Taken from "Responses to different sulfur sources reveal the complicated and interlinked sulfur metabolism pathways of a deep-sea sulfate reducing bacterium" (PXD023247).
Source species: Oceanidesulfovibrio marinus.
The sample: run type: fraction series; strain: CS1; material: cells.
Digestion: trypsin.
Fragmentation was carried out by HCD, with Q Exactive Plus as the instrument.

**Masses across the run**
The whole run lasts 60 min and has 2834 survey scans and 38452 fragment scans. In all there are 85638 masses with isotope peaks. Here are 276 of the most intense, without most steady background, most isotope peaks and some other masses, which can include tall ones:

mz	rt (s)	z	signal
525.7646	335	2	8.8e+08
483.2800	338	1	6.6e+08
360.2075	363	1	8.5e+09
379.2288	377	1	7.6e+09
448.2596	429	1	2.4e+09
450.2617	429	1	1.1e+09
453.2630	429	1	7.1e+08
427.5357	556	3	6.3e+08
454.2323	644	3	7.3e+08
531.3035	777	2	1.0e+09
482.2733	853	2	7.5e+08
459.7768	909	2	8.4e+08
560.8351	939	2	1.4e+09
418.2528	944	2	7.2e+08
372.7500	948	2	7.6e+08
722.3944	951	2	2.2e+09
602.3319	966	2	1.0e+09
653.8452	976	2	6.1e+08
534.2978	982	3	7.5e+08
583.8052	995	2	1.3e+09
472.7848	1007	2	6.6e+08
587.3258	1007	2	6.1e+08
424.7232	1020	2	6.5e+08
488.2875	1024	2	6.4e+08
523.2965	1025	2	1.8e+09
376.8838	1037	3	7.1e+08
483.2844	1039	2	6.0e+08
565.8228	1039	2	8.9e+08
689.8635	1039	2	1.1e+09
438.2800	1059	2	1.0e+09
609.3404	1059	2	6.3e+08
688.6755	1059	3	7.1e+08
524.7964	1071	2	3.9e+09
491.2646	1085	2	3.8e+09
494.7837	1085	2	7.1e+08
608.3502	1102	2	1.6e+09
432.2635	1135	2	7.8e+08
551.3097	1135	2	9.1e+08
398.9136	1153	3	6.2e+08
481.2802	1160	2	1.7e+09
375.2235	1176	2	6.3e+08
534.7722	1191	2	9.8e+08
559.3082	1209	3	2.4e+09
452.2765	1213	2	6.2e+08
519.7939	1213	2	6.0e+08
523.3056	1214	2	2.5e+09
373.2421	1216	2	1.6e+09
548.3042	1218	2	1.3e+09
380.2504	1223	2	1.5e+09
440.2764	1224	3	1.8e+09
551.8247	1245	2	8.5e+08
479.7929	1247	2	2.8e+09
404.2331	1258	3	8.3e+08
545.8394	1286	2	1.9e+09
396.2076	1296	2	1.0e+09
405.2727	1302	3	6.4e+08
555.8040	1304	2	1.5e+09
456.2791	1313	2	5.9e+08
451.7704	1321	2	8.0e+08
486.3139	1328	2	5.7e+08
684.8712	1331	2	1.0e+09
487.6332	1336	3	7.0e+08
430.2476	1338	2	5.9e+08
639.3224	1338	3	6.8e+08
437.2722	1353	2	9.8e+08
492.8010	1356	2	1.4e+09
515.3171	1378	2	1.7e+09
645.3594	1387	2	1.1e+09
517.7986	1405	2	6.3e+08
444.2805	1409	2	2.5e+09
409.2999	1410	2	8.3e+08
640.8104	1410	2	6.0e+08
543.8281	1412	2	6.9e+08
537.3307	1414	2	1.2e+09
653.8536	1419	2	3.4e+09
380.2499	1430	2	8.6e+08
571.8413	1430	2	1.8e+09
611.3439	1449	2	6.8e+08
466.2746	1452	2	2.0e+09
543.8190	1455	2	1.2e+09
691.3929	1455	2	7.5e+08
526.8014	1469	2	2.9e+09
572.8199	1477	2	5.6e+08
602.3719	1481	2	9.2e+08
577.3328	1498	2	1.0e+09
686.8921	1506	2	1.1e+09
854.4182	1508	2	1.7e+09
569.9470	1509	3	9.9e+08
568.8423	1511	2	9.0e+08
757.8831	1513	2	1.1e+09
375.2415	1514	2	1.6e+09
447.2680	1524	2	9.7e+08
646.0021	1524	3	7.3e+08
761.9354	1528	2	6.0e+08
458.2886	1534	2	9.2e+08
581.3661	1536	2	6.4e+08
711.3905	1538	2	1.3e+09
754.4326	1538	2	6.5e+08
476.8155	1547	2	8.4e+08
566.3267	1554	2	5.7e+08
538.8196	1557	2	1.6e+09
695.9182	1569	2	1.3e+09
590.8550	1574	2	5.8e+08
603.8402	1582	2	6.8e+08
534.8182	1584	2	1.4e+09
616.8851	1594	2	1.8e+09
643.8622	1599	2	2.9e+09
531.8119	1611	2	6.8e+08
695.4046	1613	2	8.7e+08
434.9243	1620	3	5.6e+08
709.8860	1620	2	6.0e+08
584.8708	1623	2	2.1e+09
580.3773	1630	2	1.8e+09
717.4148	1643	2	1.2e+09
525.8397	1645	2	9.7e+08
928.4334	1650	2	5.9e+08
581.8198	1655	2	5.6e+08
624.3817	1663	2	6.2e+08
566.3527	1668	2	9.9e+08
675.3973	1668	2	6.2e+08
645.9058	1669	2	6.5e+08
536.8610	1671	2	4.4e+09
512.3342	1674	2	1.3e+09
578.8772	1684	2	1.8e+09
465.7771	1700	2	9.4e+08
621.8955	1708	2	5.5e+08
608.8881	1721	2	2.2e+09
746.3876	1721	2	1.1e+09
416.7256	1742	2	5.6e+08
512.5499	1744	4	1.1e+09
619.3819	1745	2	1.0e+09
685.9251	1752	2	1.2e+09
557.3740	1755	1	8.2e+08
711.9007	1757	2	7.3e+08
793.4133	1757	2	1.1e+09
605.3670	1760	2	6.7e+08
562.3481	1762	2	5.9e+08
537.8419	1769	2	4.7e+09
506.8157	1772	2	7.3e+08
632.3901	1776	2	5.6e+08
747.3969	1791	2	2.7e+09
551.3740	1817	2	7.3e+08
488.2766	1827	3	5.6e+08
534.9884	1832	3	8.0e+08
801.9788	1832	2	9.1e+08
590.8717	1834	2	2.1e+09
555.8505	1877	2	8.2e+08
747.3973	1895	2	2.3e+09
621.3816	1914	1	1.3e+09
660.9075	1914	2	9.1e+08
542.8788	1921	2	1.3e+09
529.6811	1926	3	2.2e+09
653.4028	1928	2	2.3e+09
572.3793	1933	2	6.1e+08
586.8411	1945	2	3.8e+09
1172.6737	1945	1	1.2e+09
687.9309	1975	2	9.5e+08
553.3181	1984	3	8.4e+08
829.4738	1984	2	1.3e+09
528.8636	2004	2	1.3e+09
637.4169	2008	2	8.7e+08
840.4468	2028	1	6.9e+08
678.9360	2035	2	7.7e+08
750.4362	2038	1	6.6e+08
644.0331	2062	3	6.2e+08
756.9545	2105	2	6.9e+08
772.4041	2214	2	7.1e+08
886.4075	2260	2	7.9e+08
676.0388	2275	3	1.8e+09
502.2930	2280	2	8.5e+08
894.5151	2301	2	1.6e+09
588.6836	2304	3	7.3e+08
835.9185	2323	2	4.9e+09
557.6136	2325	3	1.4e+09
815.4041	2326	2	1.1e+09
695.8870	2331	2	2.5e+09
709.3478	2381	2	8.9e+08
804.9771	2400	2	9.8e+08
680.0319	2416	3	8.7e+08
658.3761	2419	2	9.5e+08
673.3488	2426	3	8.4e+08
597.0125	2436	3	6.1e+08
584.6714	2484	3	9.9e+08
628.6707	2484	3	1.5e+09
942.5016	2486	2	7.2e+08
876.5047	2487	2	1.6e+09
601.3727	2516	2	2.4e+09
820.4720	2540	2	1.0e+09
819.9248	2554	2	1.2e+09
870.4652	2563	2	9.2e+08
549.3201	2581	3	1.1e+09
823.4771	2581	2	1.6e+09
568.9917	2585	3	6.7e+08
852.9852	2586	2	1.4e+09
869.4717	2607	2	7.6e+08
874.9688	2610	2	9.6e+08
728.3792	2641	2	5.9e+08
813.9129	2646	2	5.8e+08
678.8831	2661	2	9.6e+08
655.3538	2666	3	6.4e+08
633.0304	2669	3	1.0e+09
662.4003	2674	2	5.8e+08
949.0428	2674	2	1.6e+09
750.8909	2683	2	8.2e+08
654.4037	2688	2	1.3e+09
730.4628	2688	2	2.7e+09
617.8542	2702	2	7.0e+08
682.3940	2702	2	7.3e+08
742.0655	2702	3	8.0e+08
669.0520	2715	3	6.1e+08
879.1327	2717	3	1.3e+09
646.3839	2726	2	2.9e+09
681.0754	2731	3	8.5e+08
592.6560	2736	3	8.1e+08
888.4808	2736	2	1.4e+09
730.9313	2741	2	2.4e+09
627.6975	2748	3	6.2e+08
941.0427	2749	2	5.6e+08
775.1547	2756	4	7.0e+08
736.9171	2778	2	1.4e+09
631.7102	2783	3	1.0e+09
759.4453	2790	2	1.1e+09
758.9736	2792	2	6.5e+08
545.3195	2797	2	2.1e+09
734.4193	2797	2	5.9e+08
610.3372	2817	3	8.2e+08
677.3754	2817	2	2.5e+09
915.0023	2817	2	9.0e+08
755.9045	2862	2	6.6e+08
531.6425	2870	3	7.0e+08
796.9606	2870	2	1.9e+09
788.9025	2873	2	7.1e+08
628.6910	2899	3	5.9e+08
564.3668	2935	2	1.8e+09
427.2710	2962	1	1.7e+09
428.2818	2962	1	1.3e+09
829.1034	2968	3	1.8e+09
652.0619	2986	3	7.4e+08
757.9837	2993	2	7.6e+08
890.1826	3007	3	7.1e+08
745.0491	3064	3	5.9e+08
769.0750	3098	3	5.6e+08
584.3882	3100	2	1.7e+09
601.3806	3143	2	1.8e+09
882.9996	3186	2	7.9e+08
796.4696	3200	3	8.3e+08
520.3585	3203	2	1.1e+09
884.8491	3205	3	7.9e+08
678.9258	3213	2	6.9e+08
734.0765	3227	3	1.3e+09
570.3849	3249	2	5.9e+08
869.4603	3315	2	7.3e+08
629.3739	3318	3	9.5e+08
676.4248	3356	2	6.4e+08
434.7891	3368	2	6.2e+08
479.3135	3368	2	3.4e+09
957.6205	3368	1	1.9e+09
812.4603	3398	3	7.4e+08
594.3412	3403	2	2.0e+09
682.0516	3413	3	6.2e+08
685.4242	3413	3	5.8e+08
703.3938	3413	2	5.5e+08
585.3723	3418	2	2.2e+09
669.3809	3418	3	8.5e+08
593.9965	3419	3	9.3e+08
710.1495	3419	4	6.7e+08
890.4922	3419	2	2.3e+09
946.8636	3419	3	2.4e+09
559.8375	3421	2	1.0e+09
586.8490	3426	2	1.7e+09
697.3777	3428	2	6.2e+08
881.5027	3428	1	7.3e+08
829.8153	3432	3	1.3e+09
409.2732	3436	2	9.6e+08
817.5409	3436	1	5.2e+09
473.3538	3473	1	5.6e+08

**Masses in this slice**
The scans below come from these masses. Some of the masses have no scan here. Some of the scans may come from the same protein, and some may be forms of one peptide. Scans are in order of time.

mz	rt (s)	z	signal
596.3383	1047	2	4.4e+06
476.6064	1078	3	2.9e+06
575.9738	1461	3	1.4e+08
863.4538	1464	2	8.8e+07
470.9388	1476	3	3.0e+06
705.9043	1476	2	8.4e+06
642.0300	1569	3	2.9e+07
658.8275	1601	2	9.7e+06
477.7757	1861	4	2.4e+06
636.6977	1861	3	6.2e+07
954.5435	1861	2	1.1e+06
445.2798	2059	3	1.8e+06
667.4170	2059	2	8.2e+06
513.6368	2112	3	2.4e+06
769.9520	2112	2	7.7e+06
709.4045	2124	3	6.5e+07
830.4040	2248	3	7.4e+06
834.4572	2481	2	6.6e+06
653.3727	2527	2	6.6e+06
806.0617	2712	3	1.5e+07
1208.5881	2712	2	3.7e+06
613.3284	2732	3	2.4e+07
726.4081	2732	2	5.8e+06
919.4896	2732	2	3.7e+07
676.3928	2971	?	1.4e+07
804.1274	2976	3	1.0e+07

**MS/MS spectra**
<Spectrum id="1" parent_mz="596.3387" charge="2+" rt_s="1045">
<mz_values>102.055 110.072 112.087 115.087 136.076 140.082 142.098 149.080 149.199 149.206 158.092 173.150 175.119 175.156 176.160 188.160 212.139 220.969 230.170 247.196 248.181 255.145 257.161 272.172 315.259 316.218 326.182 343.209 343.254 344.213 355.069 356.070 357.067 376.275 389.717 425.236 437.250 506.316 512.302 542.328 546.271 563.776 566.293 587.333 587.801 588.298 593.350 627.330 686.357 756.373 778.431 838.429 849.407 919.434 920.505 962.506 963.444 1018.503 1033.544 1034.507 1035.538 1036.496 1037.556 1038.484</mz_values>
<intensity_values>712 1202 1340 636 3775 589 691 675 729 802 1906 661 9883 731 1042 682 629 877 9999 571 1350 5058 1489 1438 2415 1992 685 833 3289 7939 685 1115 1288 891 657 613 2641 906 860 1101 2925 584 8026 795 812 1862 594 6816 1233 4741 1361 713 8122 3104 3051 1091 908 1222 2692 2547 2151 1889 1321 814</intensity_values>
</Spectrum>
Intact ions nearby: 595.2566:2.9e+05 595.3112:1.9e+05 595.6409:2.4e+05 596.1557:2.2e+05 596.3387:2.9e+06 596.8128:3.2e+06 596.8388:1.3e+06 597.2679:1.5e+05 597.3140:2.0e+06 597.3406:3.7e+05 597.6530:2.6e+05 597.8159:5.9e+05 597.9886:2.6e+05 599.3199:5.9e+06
Interpreted peaks: y(1) (175.119), y(2) (272.172), y(3) (343.209), y(7) (686.357), b(1) (343.254), b(2) (506.316), b(3) (593.350), b(5) (778.431), b(7) (920.505), y(1)-NH3 (158.092), y(2)-NH3 (255.145), y(3)-NH3 (326.182), a(1) (315.259), precursor-H2O++ (587.333), R-NH3 immonium (112.087), Y immonium (136.076), tag ion (230.170)
Top candidate: (tmt)-IYSGQAAPR
Confidence: 0.99

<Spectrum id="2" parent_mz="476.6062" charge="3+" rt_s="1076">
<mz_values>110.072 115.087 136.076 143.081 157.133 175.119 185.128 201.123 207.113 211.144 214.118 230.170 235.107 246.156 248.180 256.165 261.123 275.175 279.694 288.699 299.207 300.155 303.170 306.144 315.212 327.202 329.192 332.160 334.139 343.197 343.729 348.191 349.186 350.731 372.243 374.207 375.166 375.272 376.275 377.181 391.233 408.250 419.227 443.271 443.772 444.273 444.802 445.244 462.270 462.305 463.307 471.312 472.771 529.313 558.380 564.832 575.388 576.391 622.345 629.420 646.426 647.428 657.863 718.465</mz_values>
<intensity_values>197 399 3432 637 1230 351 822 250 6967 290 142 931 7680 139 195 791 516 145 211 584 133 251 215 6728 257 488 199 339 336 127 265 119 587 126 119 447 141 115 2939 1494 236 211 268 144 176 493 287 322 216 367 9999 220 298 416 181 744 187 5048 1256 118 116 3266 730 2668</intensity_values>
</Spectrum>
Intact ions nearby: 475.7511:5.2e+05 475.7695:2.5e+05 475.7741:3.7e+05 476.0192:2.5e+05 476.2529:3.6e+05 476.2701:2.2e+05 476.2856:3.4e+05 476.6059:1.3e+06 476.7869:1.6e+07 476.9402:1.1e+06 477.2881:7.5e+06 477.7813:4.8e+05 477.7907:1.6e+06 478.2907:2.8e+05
Interpreted peaks: y(1) (175.119), y(3) (329.192), y(4)++ (343.729), y(5)++ (408.250), y(6)++ (472.771), y(7)++ (529.313), y(8)++ (564.832), y(9)++ (622.345), y(10)++ (657.863), b(2) (185.128), b(3) (300.155), a(2) (157.133), tag ion (230.170)
Top candidate: LADALEEK(tmt)PGR
Confidence: 0.90

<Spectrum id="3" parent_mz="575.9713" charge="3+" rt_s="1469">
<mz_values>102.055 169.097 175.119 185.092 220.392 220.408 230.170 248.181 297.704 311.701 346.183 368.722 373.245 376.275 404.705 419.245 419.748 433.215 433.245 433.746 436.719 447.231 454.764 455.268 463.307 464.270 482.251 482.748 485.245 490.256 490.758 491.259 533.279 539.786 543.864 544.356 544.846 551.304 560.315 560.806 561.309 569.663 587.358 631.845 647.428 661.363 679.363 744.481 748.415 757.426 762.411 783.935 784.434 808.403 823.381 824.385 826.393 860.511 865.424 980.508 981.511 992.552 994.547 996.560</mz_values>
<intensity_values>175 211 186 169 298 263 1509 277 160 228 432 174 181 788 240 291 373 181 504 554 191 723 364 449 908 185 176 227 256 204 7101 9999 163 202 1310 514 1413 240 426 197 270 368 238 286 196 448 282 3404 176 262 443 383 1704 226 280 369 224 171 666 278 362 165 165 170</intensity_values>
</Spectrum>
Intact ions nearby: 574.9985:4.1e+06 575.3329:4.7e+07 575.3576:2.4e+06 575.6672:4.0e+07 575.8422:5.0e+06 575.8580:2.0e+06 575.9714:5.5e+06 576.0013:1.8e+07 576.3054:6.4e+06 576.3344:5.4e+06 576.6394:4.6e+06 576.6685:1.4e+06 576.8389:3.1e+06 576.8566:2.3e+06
Interpreted peaks: y(1) (175.119), y(4) (346.183), y(5) (447.231), y(6) (560.315), y(7) (661.363), y(8) (762.411), b(2) (464.270), b(3) (551.304), b(4) (679.363), b(5) (808.403), b(6) (865.424), E immonium (102.055), tag ion (230.170)
Top candidate: (tmt)-AYSQEGVTTLTGGGR
Confidence: 0.90

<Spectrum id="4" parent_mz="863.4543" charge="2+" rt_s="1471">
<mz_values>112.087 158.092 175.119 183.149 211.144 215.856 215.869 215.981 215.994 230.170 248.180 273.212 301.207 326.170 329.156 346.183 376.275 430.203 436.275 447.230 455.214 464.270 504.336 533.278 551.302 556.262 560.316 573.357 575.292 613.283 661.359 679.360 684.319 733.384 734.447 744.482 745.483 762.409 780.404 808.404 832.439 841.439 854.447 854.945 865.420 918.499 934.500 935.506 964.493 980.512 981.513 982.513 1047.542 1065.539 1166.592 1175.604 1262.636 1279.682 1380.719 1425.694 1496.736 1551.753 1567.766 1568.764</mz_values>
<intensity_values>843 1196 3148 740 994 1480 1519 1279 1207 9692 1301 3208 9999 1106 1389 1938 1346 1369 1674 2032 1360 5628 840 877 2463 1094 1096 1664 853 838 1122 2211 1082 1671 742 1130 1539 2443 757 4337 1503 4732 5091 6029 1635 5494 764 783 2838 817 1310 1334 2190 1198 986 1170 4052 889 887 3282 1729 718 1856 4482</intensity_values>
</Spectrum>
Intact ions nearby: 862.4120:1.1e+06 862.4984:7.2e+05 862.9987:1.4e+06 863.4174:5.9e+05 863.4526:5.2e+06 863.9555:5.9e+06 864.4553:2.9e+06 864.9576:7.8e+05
The same neutral mass as scan 3, at another charge and at about the same time. Recurring here: scan 3's b(5), b(6), y(1), y(4), y(5), y(6), y(7) and y(8).
Interpreted peaks: y(1) (175.119), y(4) (346.183), y(5) (447.230), y(6) (560.316), y(7) (661.359), y(8) (762.409), y(10) (918.499), y(11) (1047.542), y(12) (1175.604), y(13) (1262.636), y(14) (1425.694), b(1) (301.207), b(2) (464.270), b(3) (551.302), b(4) (679.360), b(5) (808.404), b(6) (865.420), b(7) (964.493), b(8) (1065.539), b(9) (1166.592), b(10) (1279.682), b(11) (1380.719), y(1)-NH3 (158.092), y(4)-NH3 (329.156), y(5)-NH3 (430.203), a(1) (273.212), a(2) (436.275), a(5) (780.404), precursor-H2O++ (854.447), precursor-NH3++ (854.945), R-NH3 immonium (112.087), tag ion (230.170)
Top candidate: (tmt)-AYSQEGVTTLTGGGR
Confidence: 0.99

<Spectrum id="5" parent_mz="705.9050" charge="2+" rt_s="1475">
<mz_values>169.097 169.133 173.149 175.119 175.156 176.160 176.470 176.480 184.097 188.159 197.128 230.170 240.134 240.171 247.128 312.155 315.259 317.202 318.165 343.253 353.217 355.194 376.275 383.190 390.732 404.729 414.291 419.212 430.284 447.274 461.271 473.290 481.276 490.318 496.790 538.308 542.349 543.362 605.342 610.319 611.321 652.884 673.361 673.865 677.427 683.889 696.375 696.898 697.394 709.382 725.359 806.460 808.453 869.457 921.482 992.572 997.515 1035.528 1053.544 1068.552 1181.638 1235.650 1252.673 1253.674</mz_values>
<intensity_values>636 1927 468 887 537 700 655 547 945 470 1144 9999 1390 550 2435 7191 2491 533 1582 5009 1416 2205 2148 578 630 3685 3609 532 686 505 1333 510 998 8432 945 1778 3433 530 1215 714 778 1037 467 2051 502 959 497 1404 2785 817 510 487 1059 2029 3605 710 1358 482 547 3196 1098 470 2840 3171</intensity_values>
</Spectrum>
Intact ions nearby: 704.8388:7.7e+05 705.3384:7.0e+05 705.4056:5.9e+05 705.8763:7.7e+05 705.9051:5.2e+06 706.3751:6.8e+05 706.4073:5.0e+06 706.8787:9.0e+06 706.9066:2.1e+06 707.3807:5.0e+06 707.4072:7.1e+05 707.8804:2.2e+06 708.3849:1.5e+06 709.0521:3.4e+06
Interpreted peaks: y(1) (376.275), y(2) (490.318), y(3) (605.342), y(5) (869.457), y(6) (997.515), y(7) (1068.552), b(1) (343.253), b(2) (414.291), b(3) (542.349), b(5) (806.460), b(6) (921.482), b(7) (1035.528), y(2)-NH3 (473.290), a(1) (315.259), precursor-H2O++ (696.898), precursor-NH3++ (697.394), tag ion (230.170)
Top candidate: (tmt)-LAQYTDNK(tmt)
Confidence: 0.99

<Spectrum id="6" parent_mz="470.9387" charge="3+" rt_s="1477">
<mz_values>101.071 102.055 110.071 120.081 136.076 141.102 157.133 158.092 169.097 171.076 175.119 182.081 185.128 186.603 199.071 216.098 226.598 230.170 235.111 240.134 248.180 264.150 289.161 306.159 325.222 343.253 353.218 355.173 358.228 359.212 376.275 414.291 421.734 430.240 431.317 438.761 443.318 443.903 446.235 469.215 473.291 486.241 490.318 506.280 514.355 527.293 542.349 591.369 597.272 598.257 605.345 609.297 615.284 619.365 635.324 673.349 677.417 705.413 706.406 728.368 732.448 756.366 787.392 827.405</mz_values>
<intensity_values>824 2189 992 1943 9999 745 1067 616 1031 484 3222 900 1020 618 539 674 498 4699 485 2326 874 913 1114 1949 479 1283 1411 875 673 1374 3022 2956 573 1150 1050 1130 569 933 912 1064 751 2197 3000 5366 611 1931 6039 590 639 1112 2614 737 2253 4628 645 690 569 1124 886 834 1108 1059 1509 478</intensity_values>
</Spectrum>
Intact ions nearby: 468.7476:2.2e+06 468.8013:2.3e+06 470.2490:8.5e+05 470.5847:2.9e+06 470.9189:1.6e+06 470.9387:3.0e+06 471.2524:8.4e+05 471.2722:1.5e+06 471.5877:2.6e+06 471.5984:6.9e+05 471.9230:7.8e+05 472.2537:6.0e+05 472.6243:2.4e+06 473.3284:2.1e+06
The same neutral mass as scan 5, at another charge and at about the same time. Recurring here: scan 5's b(1), b(2), b(3), y(1), y(2) and y(3).
Interpreted peaks: y(1) (376.275), y(2) (490.318), y(3) (605.345), b(1) (343.253), b(2) (414.291), b(3) (542.349), b(4) (705.413), y(2)-NH3 (473.291), a(3) (514.355), a(4) (677.417), Q immonium (101.071), Y immonium (136.076), tag ion (230.170)
Top candidate: (tmt)-LAQYTDNK(tmt)
Confidence: 0.99
Likely co-fragmented peptide: (tmt)-EGWANVPPGTR, 3+, precursor 471.59. Ions: y(1) (175.119), y(4) (430.240), y(5) (527.293), b(4) (673.349), b(5) (787.392)

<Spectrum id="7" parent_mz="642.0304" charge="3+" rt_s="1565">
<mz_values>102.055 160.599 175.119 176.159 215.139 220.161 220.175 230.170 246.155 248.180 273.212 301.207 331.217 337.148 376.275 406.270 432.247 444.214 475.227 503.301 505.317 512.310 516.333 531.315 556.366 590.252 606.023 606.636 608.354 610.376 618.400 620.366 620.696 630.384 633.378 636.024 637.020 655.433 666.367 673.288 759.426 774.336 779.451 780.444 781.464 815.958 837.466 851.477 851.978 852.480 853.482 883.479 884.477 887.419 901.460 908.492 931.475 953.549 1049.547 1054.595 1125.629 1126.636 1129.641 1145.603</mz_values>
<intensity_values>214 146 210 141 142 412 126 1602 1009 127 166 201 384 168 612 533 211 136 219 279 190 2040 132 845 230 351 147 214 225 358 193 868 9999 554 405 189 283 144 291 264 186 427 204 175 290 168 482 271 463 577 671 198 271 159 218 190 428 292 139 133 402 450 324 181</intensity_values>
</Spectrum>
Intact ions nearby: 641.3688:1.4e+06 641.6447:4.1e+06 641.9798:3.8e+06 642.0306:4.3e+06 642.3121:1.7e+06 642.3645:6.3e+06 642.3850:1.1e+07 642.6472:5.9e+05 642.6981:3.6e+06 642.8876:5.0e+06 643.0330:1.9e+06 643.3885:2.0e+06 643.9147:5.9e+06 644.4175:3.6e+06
Interpreted peaks: y(1) (376.275), y(6) (901.460), b(1) (301.207), b(4) (556.366), b(5) (655.433), b(6)++ (406.270), b(8)++ (512.310), y(3)-CH4SO (516.333), y(5)-CH4SO (780.444), y(6)-CH4SO (837.466), y(8)-CH4SO (1049.547), b(8)-H2O++ (503.301), a(1) (273.212), precursor-CH4SO+++ (620.696), precursor-H2O+++ (636.024), tag ion (230.170)
Top candidate: (tmt)-AAALVRPDGYTGM(ox)K(tmt)
Confidence: 0.90
Likely co-fragmented peptide: (tmt)-TTAYLEK(tmt), 2+, precursor 642.39. Ions: y(2) (505.317), y(3) (618.400), b(4) (666.367), b(5) (779.451), y(4) (781.464), b(6) (908.492), y(6) (953.549)

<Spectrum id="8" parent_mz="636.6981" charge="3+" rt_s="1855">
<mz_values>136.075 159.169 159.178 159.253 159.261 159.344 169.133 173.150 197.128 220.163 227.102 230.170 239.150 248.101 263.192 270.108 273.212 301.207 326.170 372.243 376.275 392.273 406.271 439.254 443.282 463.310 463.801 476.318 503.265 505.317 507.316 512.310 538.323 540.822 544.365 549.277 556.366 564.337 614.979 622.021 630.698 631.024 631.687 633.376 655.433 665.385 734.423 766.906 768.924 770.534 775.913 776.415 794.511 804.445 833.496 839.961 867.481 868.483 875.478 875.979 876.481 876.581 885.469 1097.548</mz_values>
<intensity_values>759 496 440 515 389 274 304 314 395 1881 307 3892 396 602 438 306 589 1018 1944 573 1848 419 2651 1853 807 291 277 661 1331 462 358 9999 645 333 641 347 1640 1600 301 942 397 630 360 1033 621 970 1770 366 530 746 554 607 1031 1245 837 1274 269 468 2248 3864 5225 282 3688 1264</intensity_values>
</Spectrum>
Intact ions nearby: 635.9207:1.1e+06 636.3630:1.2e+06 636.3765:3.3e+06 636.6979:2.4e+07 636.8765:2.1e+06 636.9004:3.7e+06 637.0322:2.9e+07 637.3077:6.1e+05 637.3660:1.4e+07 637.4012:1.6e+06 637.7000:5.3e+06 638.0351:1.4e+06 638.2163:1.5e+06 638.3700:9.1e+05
Relative to scan 7, the neutral mass is about 16.00 Da lighter. The peaks in common include scan 7's b(1), b(4), b(5), b(6)++, b(8)++ and y(1). Moved by the same mass: scan 7's y(6) to 885.469.
Interpreted peaks: y(1) (376.275), y(2) (507.316), y(3) (564.337), y(4) (665.385), y(6) (885.469), y(8) (1097.548), y(8)++ (549.277), y(12)++ (768.924), y(13)++ (804.445), b(1) (301.207), b(2) (372.243), b(3) (443.282), b(4) (556.366), b(5) (655.433), b(6)++ (406.271), b(8)++ (512.310), b(9)++ (540.822), b(13)++ (766.906), b(6)-NH3 (794.511), a(1) (273.212), precursor-H2O+++ (630.698), precursor-NH3+++ (631.024), internal PDG (270.108), Y immonium (136.075), tag ion (230.170)
Top candidate: (tmt)-AAALVRPDGYTGMK(tmt)
Confidence: 0.99

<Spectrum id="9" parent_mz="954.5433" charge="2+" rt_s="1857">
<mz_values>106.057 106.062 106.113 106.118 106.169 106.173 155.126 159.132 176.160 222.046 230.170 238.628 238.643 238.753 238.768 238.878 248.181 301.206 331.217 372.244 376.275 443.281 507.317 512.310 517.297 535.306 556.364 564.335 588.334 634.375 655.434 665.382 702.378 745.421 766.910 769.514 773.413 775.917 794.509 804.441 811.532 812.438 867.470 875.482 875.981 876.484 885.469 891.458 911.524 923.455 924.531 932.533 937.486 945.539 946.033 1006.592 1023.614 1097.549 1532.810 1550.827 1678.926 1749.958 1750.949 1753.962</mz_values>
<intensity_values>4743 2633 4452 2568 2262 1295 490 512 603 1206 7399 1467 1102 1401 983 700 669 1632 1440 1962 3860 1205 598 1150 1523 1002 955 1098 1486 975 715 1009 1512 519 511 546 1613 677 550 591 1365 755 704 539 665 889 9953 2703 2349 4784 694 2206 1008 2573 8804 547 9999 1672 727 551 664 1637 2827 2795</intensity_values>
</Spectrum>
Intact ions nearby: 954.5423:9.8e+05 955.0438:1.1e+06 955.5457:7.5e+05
Same neutral mass as scan 8, at another charge and at about the same time. Recurring here: scan 8's b(13)++, y(1), y(2), y(3), y(4), y(6), y(8) and y(13)++.
Interpreted peaks: y(1) (376.275), y(2) (507.317), y(3) (564.335), y(4) (665.382), y(6) (885.469), y(8) (1097.549), y(13)++ (804.441), b(1) (301.206), b(2) (372.244), b(3) (443.281), b(4) (556.364), b(5) (655.434), b(6) (811.532), b(8) (1023.614), b(8)++ (512.310), b(13) (1532.810), b(13)++ (766.910), b(6)-NH3 (794.509), b(8)-NH3 (1006.592), precursor-H2O++ (945.539), precursor-NH3++ (946.033), tag ion (230.170)
Top candidate: (tmt)-AAALVRPDGYTGMK(tmt)
Confidence: 0.99

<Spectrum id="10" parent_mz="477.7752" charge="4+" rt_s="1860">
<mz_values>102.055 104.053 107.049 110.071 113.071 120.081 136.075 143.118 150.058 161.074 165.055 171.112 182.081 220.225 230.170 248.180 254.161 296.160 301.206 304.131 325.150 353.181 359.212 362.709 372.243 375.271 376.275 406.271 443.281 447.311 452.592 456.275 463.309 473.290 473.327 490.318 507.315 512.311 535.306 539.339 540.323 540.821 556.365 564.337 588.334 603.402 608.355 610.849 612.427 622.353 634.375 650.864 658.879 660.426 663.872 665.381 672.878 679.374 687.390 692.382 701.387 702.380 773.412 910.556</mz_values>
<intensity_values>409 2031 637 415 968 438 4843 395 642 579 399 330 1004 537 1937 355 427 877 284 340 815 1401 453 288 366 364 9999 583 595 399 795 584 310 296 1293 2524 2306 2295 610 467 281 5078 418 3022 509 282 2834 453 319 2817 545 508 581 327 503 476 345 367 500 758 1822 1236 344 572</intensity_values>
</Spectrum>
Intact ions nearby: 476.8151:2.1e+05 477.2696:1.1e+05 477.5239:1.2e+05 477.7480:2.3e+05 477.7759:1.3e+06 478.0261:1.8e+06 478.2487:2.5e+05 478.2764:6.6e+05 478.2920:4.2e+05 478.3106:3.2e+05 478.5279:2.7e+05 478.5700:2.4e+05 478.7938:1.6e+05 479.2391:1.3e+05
The same neutral mass as scan 9, at another charge and at about the same time. Shared peaks include scan 9's b(2), b(3), b(4), b(8)++, y(1), y(2), y(3) and y(4).
Interpreted peaks: y(1) (376.275), y(2) (507.315), y(2)++ (254.161), y(3) (564.337), y(4) (665.381), b(1) (301.206), b(2) (372.243), b(3) (443.281), b(4) (556.365), b(6)++ (406.271), b(8)++ (512.311), b(9)++ (540.821), b(10)++ (622.353), b(11)++ (672.878), b(12)++ (701.387), b(11)-H2O++ (663.872), b(12)-H2O++ (692.382), M immonium (104.053), Y immonium (136.075), tag ion (230.170)
Top candidate: (tmt)-AAALVRPDGYTGMK(tmt)
Confidence: 0.99

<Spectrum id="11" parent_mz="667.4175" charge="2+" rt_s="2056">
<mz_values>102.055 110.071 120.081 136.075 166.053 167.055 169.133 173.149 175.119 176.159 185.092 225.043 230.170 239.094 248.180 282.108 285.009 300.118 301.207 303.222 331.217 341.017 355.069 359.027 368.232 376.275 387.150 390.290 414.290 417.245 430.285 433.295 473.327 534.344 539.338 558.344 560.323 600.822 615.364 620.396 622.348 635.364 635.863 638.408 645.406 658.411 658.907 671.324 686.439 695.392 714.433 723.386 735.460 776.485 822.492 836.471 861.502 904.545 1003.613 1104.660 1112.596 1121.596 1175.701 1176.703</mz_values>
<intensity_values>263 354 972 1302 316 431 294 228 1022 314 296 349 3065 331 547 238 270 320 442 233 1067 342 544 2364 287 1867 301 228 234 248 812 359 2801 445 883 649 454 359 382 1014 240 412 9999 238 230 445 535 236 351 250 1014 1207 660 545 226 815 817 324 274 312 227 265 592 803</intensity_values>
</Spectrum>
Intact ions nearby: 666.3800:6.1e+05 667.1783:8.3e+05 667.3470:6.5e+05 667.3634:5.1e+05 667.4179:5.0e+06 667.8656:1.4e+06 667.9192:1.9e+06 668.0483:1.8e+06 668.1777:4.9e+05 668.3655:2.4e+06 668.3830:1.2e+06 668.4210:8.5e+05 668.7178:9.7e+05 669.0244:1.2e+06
Interpreted peaks: y(1) (376.275), y(2) (473.327), y(3) (620.396), y(5) (904.545), b(2) (430.285), b(3) (558.344), b(5) (861.502), precursor-H2O++ (658.411), precursor-NH3++ (658.907), F immonium (120.081), tag ion (230.170)
Top candidate: (tmt)-LSQRFPK(tmt)
Confidence: 0.90

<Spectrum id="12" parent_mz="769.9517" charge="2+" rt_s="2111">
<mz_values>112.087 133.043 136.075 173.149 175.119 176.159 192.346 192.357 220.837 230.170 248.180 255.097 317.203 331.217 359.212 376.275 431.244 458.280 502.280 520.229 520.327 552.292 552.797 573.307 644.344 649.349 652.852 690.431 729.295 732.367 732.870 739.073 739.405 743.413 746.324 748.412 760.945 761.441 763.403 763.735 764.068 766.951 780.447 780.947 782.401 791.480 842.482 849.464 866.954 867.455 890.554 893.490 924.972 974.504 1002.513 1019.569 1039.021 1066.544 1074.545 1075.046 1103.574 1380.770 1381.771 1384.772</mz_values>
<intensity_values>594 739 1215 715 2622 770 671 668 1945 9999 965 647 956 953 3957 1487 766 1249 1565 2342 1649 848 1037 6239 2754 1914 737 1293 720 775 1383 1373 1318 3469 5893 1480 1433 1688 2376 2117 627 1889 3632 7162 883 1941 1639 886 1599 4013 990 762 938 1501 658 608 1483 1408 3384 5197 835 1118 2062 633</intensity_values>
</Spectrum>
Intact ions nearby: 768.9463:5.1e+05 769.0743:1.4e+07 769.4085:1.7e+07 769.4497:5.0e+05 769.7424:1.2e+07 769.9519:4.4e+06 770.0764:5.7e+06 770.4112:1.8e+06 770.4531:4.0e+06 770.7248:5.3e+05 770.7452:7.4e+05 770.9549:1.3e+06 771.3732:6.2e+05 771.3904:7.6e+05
Interpreted peaks: y(1) (376.275), y(3) (520.327), y(5) (690.431), y(6) (791.480), y(7) (890.554), b(1) (317.203), b(2) (431.244), b(3) (502.280), b(4) (649.349), b(5) (748.412), b(6) (849.464), b(8) (1019.569), precursor-H2O++ (760.945), precursor-NH3++ (761.441), tag ion (230.170)
Top candidate: (tmt)-SNAFVTGLGSK(tmt)
Confidence: 0.99
Likely co-fragmented peptide: (tmt)-EVDAVVC(cam)SLK(tmt)PEC(cam)GAGR, 3+, precursor 769.07. Ions: y(1) (175.119), b(2) (458.280), y(5) (520.229), b(3) (573.307), b(4) (644.344), b(5) (743.413), y(7) (746.324), b(6) (842.482), b(7) (1002.513), y(8) (1103.574)

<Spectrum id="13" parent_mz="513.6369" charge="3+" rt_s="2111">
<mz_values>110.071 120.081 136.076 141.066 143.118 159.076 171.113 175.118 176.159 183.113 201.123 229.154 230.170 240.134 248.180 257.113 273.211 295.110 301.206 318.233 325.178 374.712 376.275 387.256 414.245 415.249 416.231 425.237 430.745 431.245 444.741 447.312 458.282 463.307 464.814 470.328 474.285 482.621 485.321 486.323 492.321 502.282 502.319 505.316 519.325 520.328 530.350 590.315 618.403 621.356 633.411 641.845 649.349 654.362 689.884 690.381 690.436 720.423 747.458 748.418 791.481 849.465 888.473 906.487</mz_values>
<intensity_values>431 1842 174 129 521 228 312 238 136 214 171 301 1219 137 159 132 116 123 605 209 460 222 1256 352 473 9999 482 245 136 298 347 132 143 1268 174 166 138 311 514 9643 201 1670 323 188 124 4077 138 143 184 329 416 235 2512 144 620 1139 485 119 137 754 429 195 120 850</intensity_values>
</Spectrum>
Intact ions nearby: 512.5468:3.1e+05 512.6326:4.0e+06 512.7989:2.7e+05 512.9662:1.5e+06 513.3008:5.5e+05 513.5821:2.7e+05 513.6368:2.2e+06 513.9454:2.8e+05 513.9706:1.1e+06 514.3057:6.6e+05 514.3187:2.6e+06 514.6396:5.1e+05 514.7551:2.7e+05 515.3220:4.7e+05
The same neutral mass as scan 12, at another charge and at about the same time. Recurring here: scan 12's b(3), b(4), b(5), b(6), y(1), y(3), y(5) and y(6).
Interpreted peaks: y(1) (376.275), y(2) (463.307), y(3) (520.328), y(4) (633.411), y(5) (690.436), y(6) (791.481), b(2) (431.245), b(3) (502.282), b(4) (649.349), b(5) (748.418), b(6) (849.465), b(7) (906.487), y(3)-H2O (502.319), b(7)-H2O (888.473), a(3) (474.285), a(4) (621.356), a(5) (720.423), F immonium (120.081), tag ion (230.170)
Top candidate: (tmt)-SNAFVTGLGSK(tmt)
Confidence: 0.99

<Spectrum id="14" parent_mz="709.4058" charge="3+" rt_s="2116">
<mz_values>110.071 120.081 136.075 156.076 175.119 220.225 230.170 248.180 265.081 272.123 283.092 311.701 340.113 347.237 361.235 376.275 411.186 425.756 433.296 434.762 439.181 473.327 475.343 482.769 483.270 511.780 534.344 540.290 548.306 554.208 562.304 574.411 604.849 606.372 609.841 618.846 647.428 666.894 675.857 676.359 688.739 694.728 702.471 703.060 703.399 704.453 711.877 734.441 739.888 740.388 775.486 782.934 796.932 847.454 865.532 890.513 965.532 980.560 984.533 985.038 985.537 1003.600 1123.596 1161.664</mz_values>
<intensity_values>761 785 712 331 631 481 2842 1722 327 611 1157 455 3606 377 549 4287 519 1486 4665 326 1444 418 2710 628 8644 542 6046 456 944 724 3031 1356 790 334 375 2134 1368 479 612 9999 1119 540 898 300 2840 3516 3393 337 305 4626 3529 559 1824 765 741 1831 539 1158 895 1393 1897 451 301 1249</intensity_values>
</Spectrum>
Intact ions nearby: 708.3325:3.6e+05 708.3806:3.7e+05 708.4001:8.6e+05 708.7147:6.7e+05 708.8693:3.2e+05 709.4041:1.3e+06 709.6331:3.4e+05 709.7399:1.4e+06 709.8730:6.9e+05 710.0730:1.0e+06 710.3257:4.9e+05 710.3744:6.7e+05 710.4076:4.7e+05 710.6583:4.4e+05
Interpreted peaks: no ion series assigned
Top candidate: no reliable match

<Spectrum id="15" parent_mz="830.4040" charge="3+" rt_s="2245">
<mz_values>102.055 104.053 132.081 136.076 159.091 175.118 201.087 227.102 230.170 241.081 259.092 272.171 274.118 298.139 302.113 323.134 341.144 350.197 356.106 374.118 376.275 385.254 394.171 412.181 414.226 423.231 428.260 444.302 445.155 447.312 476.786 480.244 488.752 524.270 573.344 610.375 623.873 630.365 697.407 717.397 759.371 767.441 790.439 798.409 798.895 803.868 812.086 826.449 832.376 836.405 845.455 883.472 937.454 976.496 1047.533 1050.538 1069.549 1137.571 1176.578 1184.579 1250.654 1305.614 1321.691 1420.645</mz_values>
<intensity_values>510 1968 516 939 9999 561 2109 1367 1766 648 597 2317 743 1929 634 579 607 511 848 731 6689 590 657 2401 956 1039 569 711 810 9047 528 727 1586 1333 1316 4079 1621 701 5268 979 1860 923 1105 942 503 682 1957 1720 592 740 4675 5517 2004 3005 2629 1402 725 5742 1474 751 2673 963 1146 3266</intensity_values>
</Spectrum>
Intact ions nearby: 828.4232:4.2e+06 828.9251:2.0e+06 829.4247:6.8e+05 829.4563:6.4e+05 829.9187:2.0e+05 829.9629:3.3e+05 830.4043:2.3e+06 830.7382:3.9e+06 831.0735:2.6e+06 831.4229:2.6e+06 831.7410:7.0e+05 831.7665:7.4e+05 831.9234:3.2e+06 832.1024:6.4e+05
Interpreted peaks: y(1) (376.275), y(2) (447.312), y(3) (610.375), y(4) (697.407), y(5) (826.449), y(6) (883.472), y(7) (1069.549), y(8) (1184.579), b(2) (444.302), b(3) (573.344), b(4) (630.365), b(5) (717.397), b(6) (845.455), b(7) (976.496), b(8) (1047.533), b(9) (1176.578), b(10) (1305.614), b(11) (1420.645), internal AE (201.087), internal EE-H2O (241.081), internal EE (259.092), internal DW-CO (274.118), internal DW (302.113), internal EED-H2O (356.106), internal EED (374.118), internal AEED (445.155), E immonium (102.055), M immonium (104.053), Y immonium (136.076), W immonium (159.091), tag ion (230.170)
Top candidate: (tmt)-TLEGSQMAEEDWGESYAK(tmt)
Confidence: 0.99

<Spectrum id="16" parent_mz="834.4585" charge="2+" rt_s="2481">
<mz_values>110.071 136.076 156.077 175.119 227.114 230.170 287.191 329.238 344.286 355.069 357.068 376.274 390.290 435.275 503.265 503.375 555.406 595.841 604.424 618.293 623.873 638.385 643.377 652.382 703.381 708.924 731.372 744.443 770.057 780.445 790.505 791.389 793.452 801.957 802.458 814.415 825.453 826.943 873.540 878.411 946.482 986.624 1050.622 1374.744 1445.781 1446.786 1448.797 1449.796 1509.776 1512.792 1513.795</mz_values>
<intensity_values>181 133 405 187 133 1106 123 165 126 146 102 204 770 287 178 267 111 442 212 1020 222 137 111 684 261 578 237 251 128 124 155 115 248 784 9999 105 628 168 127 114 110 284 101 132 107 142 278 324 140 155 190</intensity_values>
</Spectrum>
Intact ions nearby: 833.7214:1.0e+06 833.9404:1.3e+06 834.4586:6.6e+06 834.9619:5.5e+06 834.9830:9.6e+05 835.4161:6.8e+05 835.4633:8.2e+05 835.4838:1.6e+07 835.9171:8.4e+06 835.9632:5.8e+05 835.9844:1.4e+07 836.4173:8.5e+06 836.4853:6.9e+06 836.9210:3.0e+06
Interpreted peaks: no ion series assigned
Top candidate: no reliable match

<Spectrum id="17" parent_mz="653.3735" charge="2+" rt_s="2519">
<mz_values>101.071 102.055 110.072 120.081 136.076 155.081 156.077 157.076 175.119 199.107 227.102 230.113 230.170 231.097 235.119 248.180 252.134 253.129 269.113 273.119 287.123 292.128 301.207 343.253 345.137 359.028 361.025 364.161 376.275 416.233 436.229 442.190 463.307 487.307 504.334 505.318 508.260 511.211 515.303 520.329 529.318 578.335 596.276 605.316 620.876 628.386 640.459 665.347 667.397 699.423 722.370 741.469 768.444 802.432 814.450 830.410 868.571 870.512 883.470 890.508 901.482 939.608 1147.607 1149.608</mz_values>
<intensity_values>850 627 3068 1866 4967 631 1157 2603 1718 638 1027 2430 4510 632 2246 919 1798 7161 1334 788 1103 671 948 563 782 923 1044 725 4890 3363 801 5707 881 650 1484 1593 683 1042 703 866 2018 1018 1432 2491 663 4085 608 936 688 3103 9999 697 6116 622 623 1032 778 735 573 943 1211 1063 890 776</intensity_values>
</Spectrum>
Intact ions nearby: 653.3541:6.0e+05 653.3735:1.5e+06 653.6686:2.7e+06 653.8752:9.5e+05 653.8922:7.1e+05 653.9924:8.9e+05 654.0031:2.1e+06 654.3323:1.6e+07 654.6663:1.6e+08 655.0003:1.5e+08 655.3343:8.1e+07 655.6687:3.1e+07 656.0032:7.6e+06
Interpreted peaks: y(1) (175.119), y(3) (436.229), y(7) (890.508), b(1) (301.207), b(2) (416.233), b(3) (515.303), b(4) (628.386), b(5) (741.469), b(6) (870.512), a(3) (487.307), E immonium (102.055), F immonium (120.081), tag ion (230.170)
Top candidate: (tmt)-ADVLIENFR
Confidence: 0.80

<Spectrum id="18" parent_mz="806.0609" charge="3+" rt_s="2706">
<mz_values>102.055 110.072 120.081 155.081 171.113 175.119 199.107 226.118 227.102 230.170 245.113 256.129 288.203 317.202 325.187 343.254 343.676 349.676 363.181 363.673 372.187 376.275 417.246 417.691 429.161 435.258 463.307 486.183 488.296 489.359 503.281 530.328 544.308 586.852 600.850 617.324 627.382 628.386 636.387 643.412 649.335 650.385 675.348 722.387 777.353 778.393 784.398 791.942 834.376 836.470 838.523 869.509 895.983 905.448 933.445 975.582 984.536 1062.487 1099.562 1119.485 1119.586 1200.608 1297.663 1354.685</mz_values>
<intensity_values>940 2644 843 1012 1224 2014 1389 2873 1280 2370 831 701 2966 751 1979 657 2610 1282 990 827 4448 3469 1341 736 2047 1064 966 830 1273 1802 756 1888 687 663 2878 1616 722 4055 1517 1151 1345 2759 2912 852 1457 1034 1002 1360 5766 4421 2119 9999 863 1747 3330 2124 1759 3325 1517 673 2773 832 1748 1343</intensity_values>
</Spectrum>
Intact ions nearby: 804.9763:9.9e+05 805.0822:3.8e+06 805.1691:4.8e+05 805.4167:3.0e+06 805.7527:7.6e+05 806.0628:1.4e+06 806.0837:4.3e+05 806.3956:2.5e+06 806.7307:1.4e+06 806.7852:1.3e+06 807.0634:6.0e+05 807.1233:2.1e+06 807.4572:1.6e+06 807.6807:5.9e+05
Interpreted peaks: y(1) (175.119), y(2) (288.203), y(3) (417.246), y(4) (530.328), y(5) (643.412), y(7) (869.509), y(7)++ (435.258), y(8) (984.536), y(9) (1099.562), y(10) (1200.608), y(11) (1297.663), y(11)++ (649.335), y(12) (1354.685), b(1) (317.202), b(2) (503.281), b(3) (617.324), b(4) (777.353), b(5) (834.376), b(6) (933.445), b(7) (1062.487), a(6) (905.448), internal GPT (256.129), internal PTDD (429.161), E immonium (102.055), tag ion (230.170)
Top candidate: (tmt)-SWNC(cam)GVEGPTDDPEILELR
Confidence: 0.99
Likely co-fragmented peptide: (tmt)-LLGDPIHPQVPADPEFSK(tmt), 3+, precursor 806.79. Ions: y(1) (376.275), y(2) (463.307), b(4) (628.386), y(5) (836.470), b(6) (838.523), b(7) (975.582), y(8) (1119.586)

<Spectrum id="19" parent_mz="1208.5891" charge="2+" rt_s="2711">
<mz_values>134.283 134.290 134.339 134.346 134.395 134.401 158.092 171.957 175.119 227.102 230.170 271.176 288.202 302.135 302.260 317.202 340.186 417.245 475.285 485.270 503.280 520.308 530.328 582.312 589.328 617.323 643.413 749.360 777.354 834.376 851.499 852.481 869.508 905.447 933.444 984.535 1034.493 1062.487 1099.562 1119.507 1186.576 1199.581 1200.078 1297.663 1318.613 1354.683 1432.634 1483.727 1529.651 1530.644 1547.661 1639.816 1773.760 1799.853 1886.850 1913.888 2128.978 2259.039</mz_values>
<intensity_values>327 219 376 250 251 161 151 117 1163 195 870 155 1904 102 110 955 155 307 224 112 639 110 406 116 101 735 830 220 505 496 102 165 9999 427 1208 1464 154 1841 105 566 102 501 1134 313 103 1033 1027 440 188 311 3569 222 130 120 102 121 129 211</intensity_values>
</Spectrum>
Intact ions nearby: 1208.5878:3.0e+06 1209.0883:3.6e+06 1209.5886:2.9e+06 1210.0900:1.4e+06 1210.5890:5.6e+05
The same neutral mass as scan 18, at another charge and at about the same time. Recurring here: scan 18's y(3), y(4), y(5), y(7), y(8), y(9), y(11) and y(12).
Interpreted peaks: y(1) (175.119), y(2) (288.202), y(3) (417.245), y(4) (530.328), y(5) (643.413), y(7) (869.508), y(8) (984.535), y(9) (1099.562), y(11) (1297.663), y(12) (1354.683), y(13) (1483.727), y(15) (1639.816), y(16) (1799.853), y(17) (1913.888), b(1) (317.202), b(2) (503.280), b(3) (617.323), b(4) (777.354), b(5) (834.376), b(6) (933.444), b(7) (1062.487), b(8) (1119.507), b(11) (1432.634), b(12) (1547.661), b(14) (1773.760), b(15) (1886.850), b(17) (2128.978), y(1)-NH3 (158.092), y(2)-NH3 (271.176), y(7)-H2O (851.499), y(7)-NH3 (852.481), b(2)-H2O (485.270), b(12)-H2O (1529.651), b(12)-NH3 (1530.644), a(2) (475.285), a(3) (589.328), a(4) (749.360), a(6) (905.447), a(7) (1034.493), precursor-H2O++ (1199.581), precursor-NH3++ (1200.078), internal PE (227.102), internal PEI (340.186), internal PEILE (582.312), tag ion (230.170)
Top candidate: (tmt)-SWNC(cam)GVEGPTDDPEILELR
Confidence: 0.99

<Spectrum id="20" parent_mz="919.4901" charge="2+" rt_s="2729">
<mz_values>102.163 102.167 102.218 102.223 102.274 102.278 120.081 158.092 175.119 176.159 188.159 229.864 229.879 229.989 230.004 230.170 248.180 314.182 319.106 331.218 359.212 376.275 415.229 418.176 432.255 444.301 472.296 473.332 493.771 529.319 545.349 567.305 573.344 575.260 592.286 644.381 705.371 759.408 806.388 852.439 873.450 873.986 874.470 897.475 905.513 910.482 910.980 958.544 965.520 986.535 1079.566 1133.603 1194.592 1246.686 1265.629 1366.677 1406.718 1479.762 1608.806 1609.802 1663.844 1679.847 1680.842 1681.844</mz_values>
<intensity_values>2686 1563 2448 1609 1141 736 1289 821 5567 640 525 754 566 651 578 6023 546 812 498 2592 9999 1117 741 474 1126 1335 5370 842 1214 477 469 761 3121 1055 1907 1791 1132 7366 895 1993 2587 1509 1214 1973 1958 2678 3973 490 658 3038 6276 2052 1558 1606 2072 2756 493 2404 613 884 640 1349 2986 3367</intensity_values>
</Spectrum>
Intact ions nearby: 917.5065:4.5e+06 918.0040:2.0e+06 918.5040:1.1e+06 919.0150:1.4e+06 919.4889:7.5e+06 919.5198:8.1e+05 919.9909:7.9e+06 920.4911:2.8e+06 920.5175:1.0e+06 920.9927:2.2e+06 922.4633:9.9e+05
Interpreted peaks: y(1) (175.119), y(4) (432.255), y(5) (592.286), y(6) (705.371), y(7) (852.439), y(8) (965.520), y(9) (1079.566), y(10) (1194.592), y(11) (1265.629), y(12) (1366.677), y(13) (1479.762), b(1) (359.212), b(2) (472.296), b(3) (573.344), b(4) (644.381), b(5) (759.408), b(6) (873.450), b(7) (986.535), b(8) (1133.603), b(9) (1246.686), b(10) (1406.718), b(13) (1663.844), y(1)-NH3 (158.092), y(3)-NH3 (314.182), y(4)-NH3 (415.229), y(5)-NH3 (575.260), a(1) (331.218), a(2) (444.301), a(3) (545.349), a(7) (958.544), precursor-H2O++ (910.482), precursor-NH3++ (910.980), internal C(cam)TG (319.106), internal C(cam)TGV (418.176), F immonium (120.081), tag ion (230.170)
Top candidate: (tmt)-ELTADNIFIC(cam)TGVR
Confidence: 0.99

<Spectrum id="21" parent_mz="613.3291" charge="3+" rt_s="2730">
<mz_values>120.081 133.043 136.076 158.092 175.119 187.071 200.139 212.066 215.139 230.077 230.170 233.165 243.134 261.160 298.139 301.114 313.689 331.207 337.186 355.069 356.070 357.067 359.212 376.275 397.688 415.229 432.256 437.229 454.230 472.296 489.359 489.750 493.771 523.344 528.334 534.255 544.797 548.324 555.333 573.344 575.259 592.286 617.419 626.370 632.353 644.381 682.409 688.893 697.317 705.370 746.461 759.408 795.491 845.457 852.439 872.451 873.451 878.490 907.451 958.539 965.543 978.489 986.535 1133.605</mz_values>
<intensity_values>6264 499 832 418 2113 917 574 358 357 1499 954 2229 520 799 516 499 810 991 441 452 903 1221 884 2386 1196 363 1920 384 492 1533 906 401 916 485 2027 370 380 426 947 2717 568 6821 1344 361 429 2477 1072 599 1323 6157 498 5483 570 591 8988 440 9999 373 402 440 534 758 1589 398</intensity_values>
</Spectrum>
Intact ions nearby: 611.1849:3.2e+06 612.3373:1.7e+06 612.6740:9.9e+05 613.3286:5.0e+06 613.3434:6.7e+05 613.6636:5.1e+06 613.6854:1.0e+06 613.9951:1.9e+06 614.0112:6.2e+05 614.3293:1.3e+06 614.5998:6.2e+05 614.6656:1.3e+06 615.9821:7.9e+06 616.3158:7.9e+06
Same neutral mass as scan 20, in a different charge state and at about the same time. The peaks in common include that scan's b(6), b(7), b(8), y(1), y(4), y(5), y(6) and y(7).
Interpreted peaks: y(1) (175.119), y(3) (331.207), y(4) (432.256), y(5) (592.286), y(6) (705.370), y(7) (852.439), b(1) (359.212), b(2) (472.296), b(3) (573.344), b(4) (644.381), b(5) (759.408), b(6) (873.451), b(7) (986.535), b(8) (1133.605), y(1)-NH3 (158.092), y(4)-NH3 (415.229), y(5)-NH3 (575.259), b(3)-H2O (555.333), b(4)-H2O (626.370), a(6) (845.457), a(7) (958.539), internal AD (187.071), internal LT (215.139), internal DN (230.077), internal IF-CO (233.165), internal IF (261.160), internal ADN (301.114), F immonium (120.081), C(cam) immonium (133.043), tag ion (230.170)
Top candidate: (tmt)-ELTADNIFIC(cam)TGVR
Confidence: 0.99

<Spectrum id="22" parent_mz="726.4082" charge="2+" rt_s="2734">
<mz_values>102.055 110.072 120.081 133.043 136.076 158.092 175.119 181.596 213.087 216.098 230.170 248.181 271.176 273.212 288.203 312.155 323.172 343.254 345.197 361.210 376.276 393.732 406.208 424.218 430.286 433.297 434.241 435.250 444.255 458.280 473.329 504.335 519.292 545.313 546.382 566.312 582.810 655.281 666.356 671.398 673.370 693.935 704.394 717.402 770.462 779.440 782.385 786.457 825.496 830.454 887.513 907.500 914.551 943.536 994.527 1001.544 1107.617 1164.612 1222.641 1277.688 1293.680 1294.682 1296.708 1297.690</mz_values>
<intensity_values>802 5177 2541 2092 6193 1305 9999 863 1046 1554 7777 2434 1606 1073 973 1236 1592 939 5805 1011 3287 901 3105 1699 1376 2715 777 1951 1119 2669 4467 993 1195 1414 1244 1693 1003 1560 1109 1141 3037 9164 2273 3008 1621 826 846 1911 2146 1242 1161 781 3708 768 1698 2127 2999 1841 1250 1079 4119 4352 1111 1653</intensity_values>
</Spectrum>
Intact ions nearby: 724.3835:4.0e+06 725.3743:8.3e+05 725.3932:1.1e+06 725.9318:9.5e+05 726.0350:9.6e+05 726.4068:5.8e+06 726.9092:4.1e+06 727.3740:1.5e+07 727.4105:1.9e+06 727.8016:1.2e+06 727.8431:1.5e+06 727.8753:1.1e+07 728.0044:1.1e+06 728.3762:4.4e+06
Interpreted peaks: y(1) (175.119), y(2) (288.203), y(5) (666.356), y(6) (779.440), y(7) (907.500), y(8) (994.527), y(9) (1107.617), b(1) (345.197), b(2) (458.280), b(3) (545.313), b(4) (673.370), b(5) (786.457), b(7) (1001.544), b(8) (1164.612), b(9) (1277.688), y(1)-NH3 (158.092), y(2)-NH3 (271.176), y(3)-NH3 (434.241), a(2) (430.286), precursor-H2O++ (717.402), Y immonium (136.076), tag ion (230.170)
Top candidate: (tmt)-DLSQITNYLR
Confidence: 0.99

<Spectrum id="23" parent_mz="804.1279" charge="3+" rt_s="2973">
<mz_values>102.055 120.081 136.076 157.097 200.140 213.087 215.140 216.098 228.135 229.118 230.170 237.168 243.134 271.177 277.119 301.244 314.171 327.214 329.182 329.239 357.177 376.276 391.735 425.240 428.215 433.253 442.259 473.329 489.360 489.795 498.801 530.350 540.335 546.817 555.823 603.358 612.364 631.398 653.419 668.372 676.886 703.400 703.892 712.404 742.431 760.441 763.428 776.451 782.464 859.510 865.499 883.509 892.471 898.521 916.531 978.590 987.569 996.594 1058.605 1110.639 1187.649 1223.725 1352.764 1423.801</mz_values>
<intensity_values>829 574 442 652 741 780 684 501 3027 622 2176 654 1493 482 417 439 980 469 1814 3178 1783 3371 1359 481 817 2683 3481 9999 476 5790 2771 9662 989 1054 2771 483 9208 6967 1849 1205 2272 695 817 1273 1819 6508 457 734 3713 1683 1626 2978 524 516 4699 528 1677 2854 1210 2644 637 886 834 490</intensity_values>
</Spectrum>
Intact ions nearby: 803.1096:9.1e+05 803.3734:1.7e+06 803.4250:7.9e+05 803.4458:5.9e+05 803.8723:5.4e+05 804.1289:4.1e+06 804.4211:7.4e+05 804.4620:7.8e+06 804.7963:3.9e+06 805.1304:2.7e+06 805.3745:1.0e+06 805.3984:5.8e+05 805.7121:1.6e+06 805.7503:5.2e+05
Interpreted peaks: y(1) (376.276), y(2) (473.329), y(2)++ (237.168), y(3) (530.350), y(4) (631.398), y(5) (760.441), y(6) (859.510), y(7) (916.531), y(8) (987.569), y(9) (1058.605), y(10) (1187.649), b(1) (329.239), b(3) (540.335), b(4) (653.419), b(5) (782.464), b(6) (883.509), b(7) (996.594), b(8) (1110.639), b(9) (1223.725), b(10) (1352.764), b(11) (1423.801), y(5)-H2O (742.431), y(7)-H2O (898.521), b(6)-H2O (865.499), b(7)-H2O (978.590), a(1) (301.244), internal GV (157.097), internal NI-CO (200.140), internal TL (215.140), internal NI (228.135), internal VE (229.118), internal IE (243.134), internal LEA (314.171), internal TLN (329.182), internal NIE (357.177), internal NLEA (428.215), E immonium (102.055), tag ion (230.170)
Top candidate: (tmt)-VPNIETLNLEAAGVETGPK(tmt)
Confidence: 0.99

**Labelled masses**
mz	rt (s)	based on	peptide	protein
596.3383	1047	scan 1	(tmt)-IYSGQAAPR	CoA transferase (A0A6P1ZKA2)
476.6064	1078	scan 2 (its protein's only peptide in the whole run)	LADALEEK(tmt)PGR	EAL domain-containing protein (A0ABX6NI41) (rests on one peptide)
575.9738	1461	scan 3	(tmt)-AYSQEGVTTLTGGGR	NAD(P)/FAD-dependent oxidoreductase (A0ABX6NHF3)
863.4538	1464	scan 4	(tmt)-AYSQEGVTTLTGGGR	NAD(P)/FAD-dependent oxidoreductase (A0ABX6NHF3)
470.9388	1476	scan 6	(tmt)-LAQYTDNK(tmt)	CoA transferase (A0A6P1ZKA2)
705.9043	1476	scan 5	(tmt)-LAQYTDNK(tmt)	CoA transferase (A0A6P1ZKA2)
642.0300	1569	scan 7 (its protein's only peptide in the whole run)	(tmt)-AAALVRPDGYTGM(ox)K(tmt)	HD family phosphohydrolase (A0A6P1ZG91) (rests on one peptide)
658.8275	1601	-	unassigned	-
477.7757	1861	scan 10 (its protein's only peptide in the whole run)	(tmt)-AAALVRPDGYTGMK(tmt)	HD family phosphohydrolase (A0A6P1ZG91) (rests on one peptide)
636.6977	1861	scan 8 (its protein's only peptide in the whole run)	(tmt)-AAALVRPDGYTGMK(tmt)	HD family phosphohydrolase (A0A6P1ZG91) (rests on one peptide)
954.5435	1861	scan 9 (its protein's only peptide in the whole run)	(tmt)-AAALVRPDGYTGMK(tmt)	HD family phosphohydrolase (A0A6P1ZG91) (rests on one peptide)
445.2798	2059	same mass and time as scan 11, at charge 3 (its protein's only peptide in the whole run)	(tmt)-LSQRFPK(tmt)	ALB of Homo sapiens, a contaminant (rests on one peptide)
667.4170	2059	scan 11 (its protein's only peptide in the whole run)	(tmt)-LSQRFPK(tmt)	ALB of Homo sapiens, a contaminant (rests on one peptide)
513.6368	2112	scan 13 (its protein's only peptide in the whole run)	(tmt)-SNAFVTGLGSK(tmt)	M48 family peptidase (A0A6P1ZKD8) (rests on one peptide)
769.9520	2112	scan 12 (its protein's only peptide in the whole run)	(tmt)-SNAFVTGLGSK(tmt)	M48 family peptidase (A0A6P1ZKD8) (rests on one peptide)
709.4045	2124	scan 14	unassigned	-
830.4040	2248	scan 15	(tmt)-TLEGSQMAEEDWGESYAK(tmt)	glgX
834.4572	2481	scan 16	unassigned	-
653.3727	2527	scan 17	(tmt)-ADVLIENFR (uncertain)	CoA transferase (A0A6P1ZKA2), if the peptide is right
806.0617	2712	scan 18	(tmt)-SWNC(cam)GVEGPTDDPEILELR	glgX
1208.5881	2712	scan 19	(tmt)-SWNC(cam)GVEGPTDDPEILELR	glgX
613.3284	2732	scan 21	(tmt)-ELTADNIFIC(cam)TGVR	NAD(P)/FAD-dependent oxidoreductase (A0ABX6NHF3)
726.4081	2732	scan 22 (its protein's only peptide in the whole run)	(tmt)-DLSQITNYLR	diguanylate cyclase (A0A6P1ZFQ7) (rests on one peptide)
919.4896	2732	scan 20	(tmt)-ELTADNIFIC(cam)TGVR	NAD(P)/FAD-dependent oxidoreductase (A0ABX6NHF3)
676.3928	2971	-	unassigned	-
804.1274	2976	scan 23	(tmt)-VPNIETLNLEAAGVETGPK(tmt)	NAD(P)/FAD-dependent oxidoreductase (A0ABX6NHF3)

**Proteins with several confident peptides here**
- Scans 1, 5 and 6: 2 peptides of CoA transferase (DQK91_08025, A0A6P1ZKA2). These scans cover residues 271-278 and 360-368 of its 383 residues. Scan 17 may belong here too.
- Scans 3, 4, 20, 21 and 23: 3 peptides of NAD(P)/FAD-dependent oxidoreductase (E8L03_08890, A0ABX6NHF3). These scans cover residues 125-139, 152-165 and 288-306 of its 475 residues.
- Scans 15, 18 and 19: 2 peptides of Glycogen debranching enzyme GlgX (glgX, A0A6P1ZEC9). These scans cover residues 483-501 and 596-613 of its 700 residues.